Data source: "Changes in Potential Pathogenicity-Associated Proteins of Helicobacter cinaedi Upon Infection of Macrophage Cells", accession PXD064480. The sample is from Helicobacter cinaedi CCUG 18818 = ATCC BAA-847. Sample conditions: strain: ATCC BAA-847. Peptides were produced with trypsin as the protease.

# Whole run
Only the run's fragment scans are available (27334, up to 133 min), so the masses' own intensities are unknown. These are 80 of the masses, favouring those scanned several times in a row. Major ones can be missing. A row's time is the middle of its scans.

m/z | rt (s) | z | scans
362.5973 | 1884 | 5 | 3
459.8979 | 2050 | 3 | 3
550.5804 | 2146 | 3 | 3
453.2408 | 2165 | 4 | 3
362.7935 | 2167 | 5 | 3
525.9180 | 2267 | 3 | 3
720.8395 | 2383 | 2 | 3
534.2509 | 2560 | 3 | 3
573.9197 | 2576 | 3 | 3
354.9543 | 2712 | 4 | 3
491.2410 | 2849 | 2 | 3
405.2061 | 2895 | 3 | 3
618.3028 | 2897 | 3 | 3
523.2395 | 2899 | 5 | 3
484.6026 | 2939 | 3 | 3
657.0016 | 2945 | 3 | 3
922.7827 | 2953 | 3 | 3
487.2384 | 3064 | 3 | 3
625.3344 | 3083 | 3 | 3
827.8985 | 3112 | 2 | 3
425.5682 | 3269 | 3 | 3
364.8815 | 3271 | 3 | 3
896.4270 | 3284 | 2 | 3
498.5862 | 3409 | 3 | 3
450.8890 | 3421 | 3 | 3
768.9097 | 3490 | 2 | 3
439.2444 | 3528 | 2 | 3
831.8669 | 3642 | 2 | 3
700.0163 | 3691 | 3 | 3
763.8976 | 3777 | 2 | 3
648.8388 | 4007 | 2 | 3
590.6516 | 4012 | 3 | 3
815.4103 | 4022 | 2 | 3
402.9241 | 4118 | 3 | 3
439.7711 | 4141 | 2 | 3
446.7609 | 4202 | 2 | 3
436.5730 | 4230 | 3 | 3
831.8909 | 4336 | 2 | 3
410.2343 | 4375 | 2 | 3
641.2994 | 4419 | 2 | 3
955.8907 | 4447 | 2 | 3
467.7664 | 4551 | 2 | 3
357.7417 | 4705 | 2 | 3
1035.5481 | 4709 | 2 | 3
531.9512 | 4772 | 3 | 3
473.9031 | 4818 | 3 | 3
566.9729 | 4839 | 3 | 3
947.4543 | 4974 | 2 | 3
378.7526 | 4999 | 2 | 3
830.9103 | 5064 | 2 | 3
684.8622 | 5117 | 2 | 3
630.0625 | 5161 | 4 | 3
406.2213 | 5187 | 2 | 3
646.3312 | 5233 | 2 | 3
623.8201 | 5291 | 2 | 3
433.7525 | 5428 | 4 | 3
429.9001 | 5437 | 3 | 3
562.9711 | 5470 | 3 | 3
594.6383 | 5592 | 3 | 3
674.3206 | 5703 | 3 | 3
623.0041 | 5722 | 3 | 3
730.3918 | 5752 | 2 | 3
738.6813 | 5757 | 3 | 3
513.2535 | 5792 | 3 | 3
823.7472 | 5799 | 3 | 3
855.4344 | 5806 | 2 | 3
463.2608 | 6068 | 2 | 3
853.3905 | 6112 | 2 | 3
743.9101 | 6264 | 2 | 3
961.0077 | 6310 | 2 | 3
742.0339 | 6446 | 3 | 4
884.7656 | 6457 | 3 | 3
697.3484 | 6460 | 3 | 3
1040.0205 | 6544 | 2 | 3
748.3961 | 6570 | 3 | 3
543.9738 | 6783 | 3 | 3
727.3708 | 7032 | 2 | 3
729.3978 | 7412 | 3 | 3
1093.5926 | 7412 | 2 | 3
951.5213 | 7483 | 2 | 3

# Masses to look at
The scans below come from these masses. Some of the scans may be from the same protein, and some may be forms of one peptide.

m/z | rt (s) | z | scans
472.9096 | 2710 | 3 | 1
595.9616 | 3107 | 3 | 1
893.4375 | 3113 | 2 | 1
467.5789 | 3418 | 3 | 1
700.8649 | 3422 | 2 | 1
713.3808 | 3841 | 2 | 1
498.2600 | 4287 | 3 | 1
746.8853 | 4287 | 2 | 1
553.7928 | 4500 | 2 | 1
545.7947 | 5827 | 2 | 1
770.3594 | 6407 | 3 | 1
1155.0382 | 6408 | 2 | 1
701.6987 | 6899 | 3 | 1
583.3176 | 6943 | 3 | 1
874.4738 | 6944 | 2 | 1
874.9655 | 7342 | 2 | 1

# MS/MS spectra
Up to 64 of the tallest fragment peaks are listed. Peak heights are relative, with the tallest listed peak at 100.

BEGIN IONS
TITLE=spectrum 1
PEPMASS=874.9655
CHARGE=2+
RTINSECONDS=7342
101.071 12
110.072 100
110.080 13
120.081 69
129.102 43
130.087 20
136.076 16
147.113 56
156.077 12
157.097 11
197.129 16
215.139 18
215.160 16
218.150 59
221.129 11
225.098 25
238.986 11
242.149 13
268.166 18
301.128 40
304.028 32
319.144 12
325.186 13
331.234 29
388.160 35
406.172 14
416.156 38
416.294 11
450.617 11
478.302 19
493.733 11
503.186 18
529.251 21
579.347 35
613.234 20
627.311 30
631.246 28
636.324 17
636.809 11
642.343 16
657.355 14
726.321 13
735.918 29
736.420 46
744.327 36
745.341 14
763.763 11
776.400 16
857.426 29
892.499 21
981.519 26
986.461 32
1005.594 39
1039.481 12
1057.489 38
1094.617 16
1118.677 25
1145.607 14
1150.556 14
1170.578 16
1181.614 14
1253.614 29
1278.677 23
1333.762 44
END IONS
Peak annotations:
imm. H	110.072
imm. F	120.081
y(2)	218.150
y(1)	147.113
y(13)(2+) M+1	736.420
y(12)	1333.762
y(1)-18	129.102
internal YH	301.128
y(9)	1005.594
b(9)	1057.489
b(3)	416.156
b(6)	744.327
y(5)	579.347
a(3)	388.160
b(8)	986.461
b(11)-18(2+)	627.311
y(3)	331.234
y(13)(2+)	735.918
b(11)-18	1253.614
b(7)	857.426
b(5)	631.246
y(10)	1118.677
internal HS	225.098
y(8)	892.499
b(9)(2+)	529.251
b(5)-18	613.234
y(1)-17	130.087
y(4)	478.302
b(4)	503.186
internal IT	215.139
b(11)(2+)	636.324
imm. Y	136.076
b(10)	1170.578
internal IT-18	197.129
b(6)-18	726.321
internal QI	242.149
imm. Q	101.071
b(9)-18	1039.481
b(8)(2+)	493.733
Assignment: N(deam)YHSQILEAITFLAK (0.98)
Source protein: Polyribonucleotide nucleotidyltransferase (pnp, A0AAI8MHJ3)

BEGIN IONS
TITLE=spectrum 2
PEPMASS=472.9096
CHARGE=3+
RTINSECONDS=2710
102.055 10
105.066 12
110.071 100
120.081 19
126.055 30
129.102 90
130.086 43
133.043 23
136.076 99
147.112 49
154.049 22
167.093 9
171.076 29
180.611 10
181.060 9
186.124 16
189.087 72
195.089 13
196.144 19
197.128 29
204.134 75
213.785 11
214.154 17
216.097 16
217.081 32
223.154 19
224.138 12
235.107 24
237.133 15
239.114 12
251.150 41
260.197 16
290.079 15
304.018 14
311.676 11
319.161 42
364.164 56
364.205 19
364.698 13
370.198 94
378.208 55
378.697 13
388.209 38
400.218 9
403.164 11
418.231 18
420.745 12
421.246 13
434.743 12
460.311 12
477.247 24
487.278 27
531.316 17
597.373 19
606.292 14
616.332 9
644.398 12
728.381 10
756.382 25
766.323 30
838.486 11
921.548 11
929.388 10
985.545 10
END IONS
Peak annotations:
imm. H	110.071
y(1)-18	129.102
a(2)	189.087
y(1)	147.112
y(1)-17	130.086
b(2)	217.081
y(5)	597.373
y(2)	260.197
y(4)	460.311
y(8)-64	921.548
imm. E	102.055
y(8)	985.545
Assignment: SESQM(ox)QLHSIIK (0.99)
Source protein: Polyribonucleotide nucleotidyltransferase (pnp, A0AAI8MHJ3)
Likely also present: HLHVYC(cam)EIC(cam)GK, charge 3, m/z 472.56; its peaks: y(2) 204.134, b(2) 251.150, y(3) 364.164, b(3) 388.209, y(4) 477.247, b(4) 487.278, y(5) 606.292, y(6) 766.323, y(7) 929.388

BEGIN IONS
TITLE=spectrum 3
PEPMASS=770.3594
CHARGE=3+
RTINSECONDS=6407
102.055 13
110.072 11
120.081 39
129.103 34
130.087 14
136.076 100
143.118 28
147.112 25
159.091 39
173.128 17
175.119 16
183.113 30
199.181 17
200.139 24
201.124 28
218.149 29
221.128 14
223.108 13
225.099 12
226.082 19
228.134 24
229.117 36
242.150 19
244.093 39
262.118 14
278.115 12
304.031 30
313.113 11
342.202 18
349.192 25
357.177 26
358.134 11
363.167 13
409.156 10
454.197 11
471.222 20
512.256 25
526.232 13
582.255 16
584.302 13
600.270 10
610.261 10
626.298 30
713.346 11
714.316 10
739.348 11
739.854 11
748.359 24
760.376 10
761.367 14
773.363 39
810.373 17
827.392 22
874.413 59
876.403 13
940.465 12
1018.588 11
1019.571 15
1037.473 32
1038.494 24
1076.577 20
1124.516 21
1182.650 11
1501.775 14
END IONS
Peak annotations:
imm. Y	136.076
y(7)	874.413
imm. F	120.081
internal NE	244.093
y(6)	773.363
b(2)	229.117
y(1)-18	129.103
y(8)	1037.473
y(5)	626.298
y(2)	218.149
a(2)	201.124
internal DIQ	357.177
y(3)	349.192
y(1)	147.112
y(4)	512.256
internal NL	228.134
y(2)-18	200.139
b(7)	827.392
y(9)	1124.516
internal DIQN	471.222
internal NE-18	226.082
internal IQ	242.150
b(3)	342.202
b(7)-17	810.373
internal FN	262.118
y(1)-17	130.087
internal YTFN	526.232
b(5)	584.302
internal TFN	363.167
imm. E	102.055
b(8)	940.465
internal NY	278.115
internal NEN	358.134
b(6)	713.346
internal NYM	409.156
Assignment: IDIQNENLNESYTFNYMAK with an M+2 precursor (0.98)
Source protein: Polyribonucleotide nucleotidyltransferase (pnp, A0AAI8MHJ3)

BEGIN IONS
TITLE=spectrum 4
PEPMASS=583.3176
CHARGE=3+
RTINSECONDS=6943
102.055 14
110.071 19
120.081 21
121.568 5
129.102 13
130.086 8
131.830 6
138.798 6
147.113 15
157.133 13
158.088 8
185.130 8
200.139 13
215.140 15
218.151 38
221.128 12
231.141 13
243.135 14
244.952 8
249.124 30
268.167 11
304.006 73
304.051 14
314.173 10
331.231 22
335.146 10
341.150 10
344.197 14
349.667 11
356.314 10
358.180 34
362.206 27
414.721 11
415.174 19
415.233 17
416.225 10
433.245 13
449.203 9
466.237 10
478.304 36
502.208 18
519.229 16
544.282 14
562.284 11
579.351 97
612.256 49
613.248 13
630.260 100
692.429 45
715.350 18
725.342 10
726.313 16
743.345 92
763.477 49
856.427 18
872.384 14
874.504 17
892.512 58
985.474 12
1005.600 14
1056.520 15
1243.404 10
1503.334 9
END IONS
Relative to scan 1, this peptide measures about 0.99 Da lighter. Shared peaks include that scan's y(1), y(2), y(3), y(4), y(5), y(8) and y(9). Shifted by that mass: that scan's b(3) to 415.174, b(4) to 502.208, b(5) to 630.260, b(6) to 743.345, b(7) to 856.427.
Peak annotations:
b(5)	630.260
y(5)	579.351
b(6)	743.345
y(8)	892.512
y(7)	763.477
b(5)-18	612.256
y(6)	692.429
y(2)	218.151
y(4)	478.304
internal TF	249.124
internal ITF	362.206
y(3)	331.231
imm. F	120.081
b(3)	415.174
imm. H	110.071
b(4)	502.208
a(6)	715.350
b(7)	856.427
y(8)-18	874.504
b(6)-17	726.313
y(1)	147.113
internal IT	215.140
b(9)	1056.520
imm. E	102.055
internal ITF-18	344.197
y(9)	1005.600
internal LE	243.135
y(4)-17(2+)	231.141
internal AITF	433.245
b(5)-17	613.248
y(2)-18	200.139
internal AI-28	157.133
y(1)-18	129.102
b(8)	985.474
internal TF-28	221.128
internal LEA	314.173
b(6)-18	725.342
y(1)-17	130.086
internal AI	185.130
Assignment: NYHSQILEAITFLAK (0.99)
Source protein: Polyribonucleotide nucleotidyltransferase (pnp, A0AAI8MHJ3)

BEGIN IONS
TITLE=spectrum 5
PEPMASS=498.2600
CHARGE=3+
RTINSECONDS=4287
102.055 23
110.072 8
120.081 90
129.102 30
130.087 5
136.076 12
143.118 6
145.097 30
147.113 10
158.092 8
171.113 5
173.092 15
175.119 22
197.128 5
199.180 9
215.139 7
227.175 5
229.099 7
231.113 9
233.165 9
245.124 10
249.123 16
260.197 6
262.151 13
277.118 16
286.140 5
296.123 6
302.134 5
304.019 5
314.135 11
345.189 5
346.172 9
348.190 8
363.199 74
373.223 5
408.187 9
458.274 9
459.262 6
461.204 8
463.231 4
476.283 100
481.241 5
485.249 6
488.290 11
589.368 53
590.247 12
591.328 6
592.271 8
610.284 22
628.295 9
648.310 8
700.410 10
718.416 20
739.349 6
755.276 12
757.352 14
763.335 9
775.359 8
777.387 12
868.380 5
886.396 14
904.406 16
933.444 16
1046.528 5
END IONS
Peak annotations:
y(4)	476.283
imm. F	120.081
y(3)	363.199
y(5)	589.368
a(1)	102.055
b(6)-18	610.284
y(1)	175.119
y(6)	718.416
b(8)	904.406
internal EF	277.118
internal EF-28	249.123
b(7)-18	757.352
b(8)-18	886.396
y(2)	262.151
internal PSEFE	590.247
internal PSE	314.135
y(2)-17	245.124
y(4)-18	458.274
b(6)	628.295
internal IL-28	199.180
y(3)-17	346.172
internal PSEF	461.204
b(7)	775.359
y(1)-17	158.092
internal LT	215.139
internal PSE-18	296.123
b(5)-18	481.241
internal IL	227.175
internal LT-18	197.128
y(3)-18	345.189
Assignment: EGKPSEFEILTSR (0.99)
Source protein: Polyribonucleotide nucleotidyltransferase (pnp, A0AAI8MHJ3)
Likely also present: TAEFLGLDYHNSK, charge 3, m/z 498.91; its peaks: y(1) 147.113, b(2) 173.092, b(3) 302.134, y(3) 348.190, y(4) 485.249, y(5) 648.310, y(6) 763.335, y(8) 933.444, y(9) 1046.528

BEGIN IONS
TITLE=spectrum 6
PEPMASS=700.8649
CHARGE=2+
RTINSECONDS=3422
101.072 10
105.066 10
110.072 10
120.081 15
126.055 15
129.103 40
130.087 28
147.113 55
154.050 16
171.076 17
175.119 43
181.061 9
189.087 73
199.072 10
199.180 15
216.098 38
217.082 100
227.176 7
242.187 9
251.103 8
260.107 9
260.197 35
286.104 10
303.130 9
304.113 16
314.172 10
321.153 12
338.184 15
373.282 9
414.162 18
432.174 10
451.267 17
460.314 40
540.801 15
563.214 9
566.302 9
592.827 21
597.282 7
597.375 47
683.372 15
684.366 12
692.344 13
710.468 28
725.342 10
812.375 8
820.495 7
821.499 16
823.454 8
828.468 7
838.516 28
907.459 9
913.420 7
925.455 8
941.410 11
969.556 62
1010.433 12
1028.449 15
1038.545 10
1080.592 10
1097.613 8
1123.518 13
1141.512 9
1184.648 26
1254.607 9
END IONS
Against scan 2, the neutral mass is about 15.99 Da lighter. Recurring here: scan 2's b(2), y(1), y(2), y(4) and y(5). Moved by the same mass: that scan's y(8) to 969.556.
Peak annotations:
b(2)	217.082
a(2)	189.087
y(8)	969.556
y(1)	147.113
y(5)	597.375
y(4)	460.314
y(1)-18	129.103
internal SQ	216.098
y(2)	260.197
y(1)-17	130.087
y(7)	838.516
y(10)	1184.648
y(10)(2+)	592.827
b(4)-18	414.162
internal LHSI	451.267
b(3)	304.113
y(9)-17(2+)	540.801
internal II-28	199.180
b(9)	1028.449
internal LHS	338.184
parent-17(2+)	692.344
b(10)-18	1123.518
b(9)-18	1010.433
b(8)	941.410
imm. Q	101.072
imm. H	110.072
b(2)-18	199.072
y(9)-17	1080.592
b(3)-18	286.104
b(4)	432.174
b(11)	1254.607
y(2)-18	242.187
b(5)	563.214
internal QM	260.107
y(3)	373.282
y(9)	1097.613
internal II	227.176
a(8)	913.420
Assignment: SESQMQLHSIIK (0.99)
Source protein: Polyribonucleotide nucleotidyltransferase (pnp, A0AAI8MHJ3)

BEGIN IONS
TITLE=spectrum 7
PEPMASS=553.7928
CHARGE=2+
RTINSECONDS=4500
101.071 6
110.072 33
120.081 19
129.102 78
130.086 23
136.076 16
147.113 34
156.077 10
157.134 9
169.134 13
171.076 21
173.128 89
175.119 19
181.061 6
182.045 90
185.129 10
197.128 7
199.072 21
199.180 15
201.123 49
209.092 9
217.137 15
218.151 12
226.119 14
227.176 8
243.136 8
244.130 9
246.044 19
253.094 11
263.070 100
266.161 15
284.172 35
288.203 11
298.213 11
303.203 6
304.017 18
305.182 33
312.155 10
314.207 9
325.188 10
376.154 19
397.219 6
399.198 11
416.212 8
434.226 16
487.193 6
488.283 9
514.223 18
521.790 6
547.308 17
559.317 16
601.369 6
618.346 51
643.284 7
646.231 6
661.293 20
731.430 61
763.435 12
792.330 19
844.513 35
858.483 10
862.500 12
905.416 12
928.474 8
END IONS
Peak annotations:
b(2)	263.070
y(1)-18	129.102
y(7)	731.430
y(6)	618.346
y(2)-17	201.123
y(8)	844.513
y(1)	147.113
y(3)	305.182
y(1)-17	130.086
b(2)-64	199.072
b(3)	376.154
y(5)	547.308
y(4)	434.226
y(2)	218.151
internal ILA	298.213
b(3)-64	312.155
y(4)-18	416.212
parent-64(2+)	521.790
Assignment: DM(ox)ILALESAK (0.99)
Source protein: Polyribonucleotide nucleotidyltransferase (pnp, A0AAI8MHJ3)

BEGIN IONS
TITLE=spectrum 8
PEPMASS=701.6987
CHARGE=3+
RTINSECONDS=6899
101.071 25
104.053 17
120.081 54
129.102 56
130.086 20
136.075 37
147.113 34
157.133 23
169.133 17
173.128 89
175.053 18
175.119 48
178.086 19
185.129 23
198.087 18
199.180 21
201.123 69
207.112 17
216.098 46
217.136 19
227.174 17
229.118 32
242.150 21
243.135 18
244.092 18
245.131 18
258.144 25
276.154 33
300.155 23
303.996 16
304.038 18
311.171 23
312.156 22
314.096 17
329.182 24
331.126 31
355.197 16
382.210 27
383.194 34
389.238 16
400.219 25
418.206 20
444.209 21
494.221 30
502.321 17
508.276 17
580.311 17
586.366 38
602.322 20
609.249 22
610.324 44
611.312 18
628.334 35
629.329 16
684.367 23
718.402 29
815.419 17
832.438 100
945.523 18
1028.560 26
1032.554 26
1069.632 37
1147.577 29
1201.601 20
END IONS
Peak annotations:
y(7)	832.438
internal SL-28	173.128
internal SL	201.123
y(1)-18	129.102
b(2)	216.098
b(6)-18	610.324
b(6)	628.334
b(4)-17	383.194
y(1)	147.113
y(2)	276.154
internal ID	229.118
internal SQD	331.126
y(10)	1147.577
y(6)	718.402
b(4)-18	382.210
y(9)	1032.554
b(4)	400.219
a(1)	101.071
y(2)-18	258.144
b(3)	329.182
b(3)-18	311.171
internal AID	300.155
internal LA-28	157.133
internal LA	185.129
b(3)-17	312.156
internal LL-28	199.180
internal DLSQ	444.209
y(1)-17	130.086
b(2)-18	198.087
internal QD	244.092
b(6)-17	611.312
internal LE	243.135
y(8)	945.523
y(7)-17	815.419
y(4)	502.321
y(9)-17(2+)	508.276
internal LL	227.174
y(3)	389.238
y(11)-18(2+)	629.329
Assignment: QSLAIDLSQDSLNTDLLEK (0.99)
Source protein: Polyribonucleotide nucleotidyltransferase (pnp, A0AAI8MHJ3)

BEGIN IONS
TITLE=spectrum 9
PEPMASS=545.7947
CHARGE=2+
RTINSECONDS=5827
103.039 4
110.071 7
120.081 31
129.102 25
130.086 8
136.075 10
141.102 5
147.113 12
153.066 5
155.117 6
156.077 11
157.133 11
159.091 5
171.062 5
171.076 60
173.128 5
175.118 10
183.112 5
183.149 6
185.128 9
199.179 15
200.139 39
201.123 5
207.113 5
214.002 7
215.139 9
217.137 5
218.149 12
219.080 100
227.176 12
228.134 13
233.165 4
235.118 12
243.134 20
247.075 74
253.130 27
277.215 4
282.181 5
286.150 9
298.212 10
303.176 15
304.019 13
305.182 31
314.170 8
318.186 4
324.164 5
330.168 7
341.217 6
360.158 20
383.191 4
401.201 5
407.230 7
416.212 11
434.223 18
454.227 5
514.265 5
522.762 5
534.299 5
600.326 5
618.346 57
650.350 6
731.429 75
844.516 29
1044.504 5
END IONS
Against scan 7, the neutral mass is about 16.00 Da lighter. Recurring here: that scan's y(1), y(2), y(3), y(4), y(6), y(7) and y(8). Moved by the same mass: that scan's b(2) to 247.075, b(3) to 360.158.
Peak annotations:
a(2)	219.080
y(7)	731.429
b(2)	247.075
y(6)	618.346
y(2)-18	200.139
y(3)	305.182
y(8)	844.516
y(1)-18	129.102
b(3)	360.158
internal LE	243.134
y(4)	434.223
internal IL-28	199.179
internal IL	227.176
y(2)	218.149
y(1)	147.113
y(4)-18	416.212
internal LA-28	157.133
internal ILA	298.212
internal LA	185.128
internal LE-28	215.139
y(1)-17	130.086
internal ALE	314.170
internal LES	330.168
y(2)-17	201.123
internal ALES	401.201
Assignment: DMILALESAK (0.99)
Source protein: Polyribonucleotide nucleotidyltransferase (pnp, A0AAI8MHJ3)

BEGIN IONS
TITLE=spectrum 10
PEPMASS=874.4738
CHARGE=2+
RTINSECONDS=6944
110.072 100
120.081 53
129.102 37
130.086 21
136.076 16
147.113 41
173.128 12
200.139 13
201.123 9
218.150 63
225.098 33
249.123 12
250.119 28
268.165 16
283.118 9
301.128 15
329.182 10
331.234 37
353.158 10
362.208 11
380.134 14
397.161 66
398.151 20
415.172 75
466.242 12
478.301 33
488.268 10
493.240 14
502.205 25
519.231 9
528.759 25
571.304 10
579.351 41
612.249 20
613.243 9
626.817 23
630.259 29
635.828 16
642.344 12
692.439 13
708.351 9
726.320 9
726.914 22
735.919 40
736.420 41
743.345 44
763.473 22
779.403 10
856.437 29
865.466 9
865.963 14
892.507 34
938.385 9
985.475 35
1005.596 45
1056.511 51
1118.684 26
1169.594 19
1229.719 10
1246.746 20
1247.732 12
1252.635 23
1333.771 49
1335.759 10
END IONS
Same neutral mass as scan 4, at another charge and at about the same time. Shared peaks include that scan's y(2), y(3), y(4), y(5), y(6), y(7), y(8) and y(9).
Peak annotations:
imm. H	110.072
b(3)	415.172
b(3)-18	397.161
y(2)	218.150
imm. F	120.081
b(9)	1056.511
y(12)	1333.771
y(9)	1005.596
b(6)	743.345
y(5)	579.351
y(13)(2+) M+1	736.420
y(1)	147.113
y(13)(2+)	735.919
y(3)	331.234
y(1)-18	129.102
b(8)	985.475
y(8)	892.507
y(4)	478.301
internal HS	225.098
b(5)	630.259
b(7)	856.437
a(2)	250.119
y(10)	1118.684
b(4)	502.205
b(9)(2+)	528.759
b(11)-18	1252.635
b(11)-18(2+)	626.817
y(7)	763.473
y(13)-18(2+)	726.914
y(1)-17	130.086
y(11)	1246.746
b(5)-18	612.249
b(10)	1169.594
imm. Y	136.076
b(11)(2+)	635.828
internal YH	301.128
b(8)(2+)	493.240
parent-17(2+)	865.963
y(2)-18	200.139
y(6)	692.439
internal HSQI	466.242
internal TF	249.123
internal ITF	362.208
internal HSQ	353.158
internal SQI	329.182
y(11)-17	1229.719
y(2)-17	201.123
b(6)-17	726.320
parent-18(2+)	865.466
Assignment: NYHSQILEAITFLAK (0.99)
Source protein: Polyribonucleotide nucleotidyltransferase (pnp, A0AAI8MHJ3)

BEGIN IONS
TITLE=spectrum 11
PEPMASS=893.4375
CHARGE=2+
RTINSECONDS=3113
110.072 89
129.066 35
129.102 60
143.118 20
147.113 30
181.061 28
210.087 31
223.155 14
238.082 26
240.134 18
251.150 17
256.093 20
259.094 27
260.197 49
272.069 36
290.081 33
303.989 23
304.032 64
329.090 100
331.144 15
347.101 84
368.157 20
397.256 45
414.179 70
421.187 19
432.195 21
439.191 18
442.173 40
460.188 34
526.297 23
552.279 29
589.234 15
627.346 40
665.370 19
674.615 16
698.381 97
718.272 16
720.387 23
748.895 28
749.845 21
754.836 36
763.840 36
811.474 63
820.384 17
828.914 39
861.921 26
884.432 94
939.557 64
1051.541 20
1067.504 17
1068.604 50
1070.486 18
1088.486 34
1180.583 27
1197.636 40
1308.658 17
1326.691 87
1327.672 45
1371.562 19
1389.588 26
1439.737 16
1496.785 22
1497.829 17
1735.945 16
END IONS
Peak annotations:
b(3)-18	329.090
y(6)	698.381
parent-18(2+)	884.432
imm. H	110.072
y(11)	1326.691
b(3)	347.101
y(8)	939.557
y(7)	811.474
y(1)-18	129.102
y(9)	1068.604
y(2)	260.197
y(3)	397.256
y(5)	627.346
b(4)-18	442.173
y(10)	1197.636
y(14)(2+)	828.914
b(2)-18	272.069
b(13)(2+)	763.840
b(13)-18(2+)	754.836
b(9)	1088.486
b(4)	460.188
b(2)	290.081
y(1)	147.113
y(13)(2+)	748.895
internal EE	259.094
y(4)	526.297
y(12)(2+)	720.387
y(13)	1496.785
internal TEH	368.157
internal ATEH	439.191
b(9)-18	1070.486
b(14)(2+)	820.384
internal HI	251.150
b(6)	718.272
internal C(cam)GI	331.144
b(5)	589.234
internal HI-28	223.155
Assignment: EC(cam)GIEEEKIATEHIK (0.99)
Source protein: Polyribonucleotide nucleotidyltransferase (pnp, A0AAI8MHJ3)

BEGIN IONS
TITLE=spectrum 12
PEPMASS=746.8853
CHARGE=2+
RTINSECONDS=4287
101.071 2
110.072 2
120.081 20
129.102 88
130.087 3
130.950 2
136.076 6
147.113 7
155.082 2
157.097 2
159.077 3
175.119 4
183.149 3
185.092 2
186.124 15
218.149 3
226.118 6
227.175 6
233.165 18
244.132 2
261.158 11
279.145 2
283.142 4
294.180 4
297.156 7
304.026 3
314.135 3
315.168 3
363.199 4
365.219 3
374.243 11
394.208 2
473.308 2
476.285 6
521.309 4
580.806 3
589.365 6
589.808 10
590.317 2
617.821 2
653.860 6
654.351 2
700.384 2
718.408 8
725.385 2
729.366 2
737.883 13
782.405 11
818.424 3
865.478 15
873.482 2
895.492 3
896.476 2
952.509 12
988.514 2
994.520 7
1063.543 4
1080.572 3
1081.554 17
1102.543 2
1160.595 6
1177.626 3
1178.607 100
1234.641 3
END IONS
The same neutral mass as scan 5, in a different charge state and at about the same time. The peaks in common include scan 5's y(1), y(3), y(4), y(5) and y(6).
Peak annotations:
y(10)	1178.607
imm. F	120.081
y(9)	1081.554
y(7)	865.478
internal GK	186.124
parent-18(2+)	737.883
y(10)(2+)	589.808
y(6)	718.408
y(8)	994.520
b(3)-18	297.156
y(5)	589.365
internal IL	227.175
y(10)-18	1160.595
y(4)	476.285
y(11)(2+)	653.860
y(1)	175.119
y(9)-18	1063.543
y(3)	363.199
b(3)	315.168
internal PSE	314.135
y(10)-18(2+)	580.806
a(2)	159.077
internal PS	185.092
internal PS-28	157.097
b(4)-18	394.208
Assignment: EGKPSEFEILTSR (0.99)
Source protein: Polyribonucleotide nucleotidyltransferase (pnp, A0AAI8MHJ3)

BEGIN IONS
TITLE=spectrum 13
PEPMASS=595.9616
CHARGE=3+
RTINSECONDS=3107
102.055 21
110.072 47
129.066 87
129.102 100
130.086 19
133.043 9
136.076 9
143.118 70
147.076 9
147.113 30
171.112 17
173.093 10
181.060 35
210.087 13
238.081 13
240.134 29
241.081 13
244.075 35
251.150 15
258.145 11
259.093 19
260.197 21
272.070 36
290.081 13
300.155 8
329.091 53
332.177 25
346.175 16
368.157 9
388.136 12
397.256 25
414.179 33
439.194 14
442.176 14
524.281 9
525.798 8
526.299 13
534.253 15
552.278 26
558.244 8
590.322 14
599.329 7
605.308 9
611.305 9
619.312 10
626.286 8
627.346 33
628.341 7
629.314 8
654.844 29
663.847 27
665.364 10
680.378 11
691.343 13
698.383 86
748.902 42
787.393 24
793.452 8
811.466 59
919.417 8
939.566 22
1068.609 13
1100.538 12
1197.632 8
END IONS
The same neutral mass as scan 11, at another charge and at about the same time. The peaks in common include that scan's y(3), y(4), y(5), y(6), y(7), y(8), y(9) and y(13)(2+).
Peak annotations:
y(1)-18	129.102
y(6)	698.383
internal GI-28	143.118
y(7)	811.466
b(3)-18	329.091
imm. H	110.072
y(13)(2+)	748.902
b(2)-18	272.070
y(5)	627.346
y(1)	147.113
y(11)-18(2+)	654.844
internal EK-18	240.134
y(11)(2+)	663.847
y(3)	397.256
y(8)	939.566
a(1)	102.055
y(2)	260.197
y(1)-17	130.086
internal EE	259.093
internal GI	171.112
internal HI	251.150
b(4)-18	442.176
internal ATEH	439.194
y(10)-18(2+)	590.322
b(2)	290.081
y(4)	526.299
internal EE-18	241.081
y(9)	1068.609
internal EEE	388.136
internal EK	258.145
y(6)-18	680.378
internal AT	173.093
imm. C(cam)	133.043
internal TEH	368.157
y(9)-18(2+)	525.798
internal GIE	300.155
y(7)-18	793.452
y(10)(2+)	599.329
Assignment: EC(cam)GIEEEKIATEHIK (0.99)
Source protein: Polyribonucleotide nucleotidyltransferase (pnp, A0AAI8MHJ3)

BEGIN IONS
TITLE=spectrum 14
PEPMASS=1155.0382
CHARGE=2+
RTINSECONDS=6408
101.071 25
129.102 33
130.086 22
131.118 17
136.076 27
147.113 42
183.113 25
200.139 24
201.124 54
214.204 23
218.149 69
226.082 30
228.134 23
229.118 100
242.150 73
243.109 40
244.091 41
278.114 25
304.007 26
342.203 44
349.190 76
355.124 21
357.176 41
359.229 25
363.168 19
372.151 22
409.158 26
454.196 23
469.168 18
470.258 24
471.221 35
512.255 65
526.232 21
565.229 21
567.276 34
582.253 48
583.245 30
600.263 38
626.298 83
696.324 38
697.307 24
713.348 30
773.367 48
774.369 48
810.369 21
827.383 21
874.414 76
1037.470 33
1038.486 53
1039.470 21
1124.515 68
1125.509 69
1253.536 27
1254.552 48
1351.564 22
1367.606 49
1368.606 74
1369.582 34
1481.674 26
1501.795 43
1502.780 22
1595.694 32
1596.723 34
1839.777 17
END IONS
Peak annotations:
b(2)	229.118
y(5)	626.298
y(3)	349.190
y(7)	874.414
y(11) M+1	1368.606
internal IQ	242.150
y(2)	218.149
y(9) M+1	1125.509
y(9)	1124.515
y(4)	512.255
a(2)	201.124
y(11)	1367.606
y(6) M+1	774.369
y(6)	773.367
b(3)	342.203
y(1)	147.113
internal DIQ	357.176
internal NE	244.091
internal QN	243.109
b(6)-17	696.324
internal DIQN	471.221
b(5)-17	567.276
y(1)-18	129.102
y(8)	1037.470
b(6)	713.348
internal NE-18	226.082
y(10)	1253.536
imm. Y	136.076
internal NYM	409.158
internal NY	278.114
imm. Q	101.071
b(4)	470.258
y(2)-18	200.139
internal NL	228.134
y(1)-17	130.086
internal QNE	372.151
internal YTFN	526.232
b(7)	827.383
b(7)-17	810.369
internal TFN	363.168
Assignment: IDIQNENLNESYTFNYMAK with an M+2 precursor (0.98)
Source protein: Polyribonucleotide nucleotidyltransferase (pnp, A0AAI8MHJ3)

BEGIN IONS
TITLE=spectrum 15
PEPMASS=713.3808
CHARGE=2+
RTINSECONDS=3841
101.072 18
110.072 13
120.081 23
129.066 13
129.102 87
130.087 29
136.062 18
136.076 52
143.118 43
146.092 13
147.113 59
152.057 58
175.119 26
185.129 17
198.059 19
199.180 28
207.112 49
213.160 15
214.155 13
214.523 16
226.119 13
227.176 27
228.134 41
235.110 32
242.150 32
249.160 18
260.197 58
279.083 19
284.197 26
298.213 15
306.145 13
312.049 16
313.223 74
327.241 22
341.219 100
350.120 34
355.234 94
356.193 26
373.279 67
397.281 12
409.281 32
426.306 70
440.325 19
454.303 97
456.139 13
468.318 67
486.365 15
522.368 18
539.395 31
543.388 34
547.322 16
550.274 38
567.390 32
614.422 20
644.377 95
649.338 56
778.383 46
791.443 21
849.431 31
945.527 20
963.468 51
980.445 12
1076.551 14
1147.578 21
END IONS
Peak annotations:
y(6)	644.377
y(1)-18	129.102
y(1)	147.113
imm. Y	136.076
a(2)	207.112
b(2)	235.110
y(1)-17	130.087
imm. F	120.081
y(7)	791.443
y(5)	547.322
b(3)	306.145
Assignment: AYASNKFPPGFVK (0.99)
Source protein: Polyribonucleotide nucleotidyltransferase (pnp, A0AAI8MHJ3)

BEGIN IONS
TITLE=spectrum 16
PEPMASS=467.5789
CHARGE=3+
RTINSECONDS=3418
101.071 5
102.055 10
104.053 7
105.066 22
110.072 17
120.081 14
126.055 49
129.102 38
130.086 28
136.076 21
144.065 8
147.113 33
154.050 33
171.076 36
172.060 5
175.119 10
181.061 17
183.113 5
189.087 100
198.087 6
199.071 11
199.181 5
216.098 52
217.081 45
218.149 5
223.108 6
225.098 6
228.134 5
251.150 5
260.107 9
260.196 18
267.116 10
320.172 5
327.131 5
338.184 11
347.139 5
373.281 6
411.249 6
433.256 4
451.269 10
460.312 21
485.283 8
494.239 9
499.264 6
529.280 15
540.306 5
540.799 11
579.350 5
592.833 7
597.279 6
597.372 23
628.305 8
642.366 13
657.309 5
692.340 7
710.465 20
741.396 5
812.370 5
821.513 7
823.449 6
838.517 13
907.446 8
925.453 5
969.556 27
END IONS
Same neutral mass as scan 6, in a different charge state and at about the same time. The peaks in common include scan 6's y(1), y(2), y(3), y(4), y(5), y(7), y(8) and y(10)(2+).
Peak annotations:
a(2)	189.087
internal SQ	216.098
b(2)	217.081
y(1)-18	129.102
y(1)	147.113
y(1)-17	130.086
y(8)	969.556
y(5)	597.372
y(4)	460.312
y(6)	710.465
y(2)	260.196
imm. H	110.072
y(7)	838.517
b(2)-18	199.071
y(9)-17(2+)	540.799
internal LHS	338.184
internal LHSI	451.269
imm. E	102.055
internal QM	260.107
y(8)(2+)	485.283
y(10)(2+)	592.833
imm. M	104.053
y(7)-17(2+)	411.249
internal SQ-18	198.087
internal HS	225.098
y(3)	373.281
y(9)-18(2+)	540.306
imm. Q	101.071
internal SQM	347.139
internal LHS-18	320.172
internal LH	251.150
Assignment: SESQMQLHSIIK (0.99)
Source protein: Polyribonucleotide nucleotidyltransferase (pnp, A0AAI8MHJ3)

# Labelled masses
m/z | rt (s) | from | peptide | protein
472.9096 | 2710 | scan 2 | SESQM(ox)QLHSIIK | pnp
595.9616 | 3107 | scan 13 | EC(cam)GIEEEKIATEHIK | pnp
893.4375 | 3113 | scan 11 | EC(cam)GIEEEKIATEHIK | pnp
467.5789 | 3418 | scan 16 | SESQMQLHSIIK | pnp
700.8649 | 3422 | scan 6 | SESQMQLHSIIK | pnp
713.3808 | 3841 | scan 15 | AYASNKFPPGFVK | pnp
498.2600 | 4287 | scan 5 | EGKPSEFEILTSR | pnp
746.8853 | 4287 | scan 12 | EGKPSEFEILTSR | pnp
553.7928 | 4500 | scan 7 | DM(ox)ILALESAK | pnp
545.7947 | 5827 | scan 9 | DMILALESAK | pnp
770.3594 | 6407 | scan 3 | IDIQNENLNESYTFNYMAK with an M+2 precursor | pnp
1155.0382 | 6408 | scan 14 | IDIQNENLNESYTFNYMAK with an M+2 precursor | pnp
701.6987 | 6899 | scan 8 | QSLAIDLSQDSLNTDLLEK | pnp
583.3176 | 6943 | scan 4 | NYHSQILEAITFLAK | pnp
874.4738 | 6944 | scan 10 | NYHSQILEAITFLAK | pnp
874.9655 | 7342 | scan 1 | N(deam)YHSQILEAITFLAK | pnp

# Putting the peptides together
- Scans 1, 2, 3, 4, 5, 6, 7, 8, 9, 10, 11, 12, 13, 14, 15 and 16: 8 peptides of Polyribonucleotide nucleotidyltransferase (pnp, A0AAI8MHJ3). These scans cover residues 4-22, 64-76, 78-90, 208-217, 237-255, 259-285 and 290-304 of its 704 residues.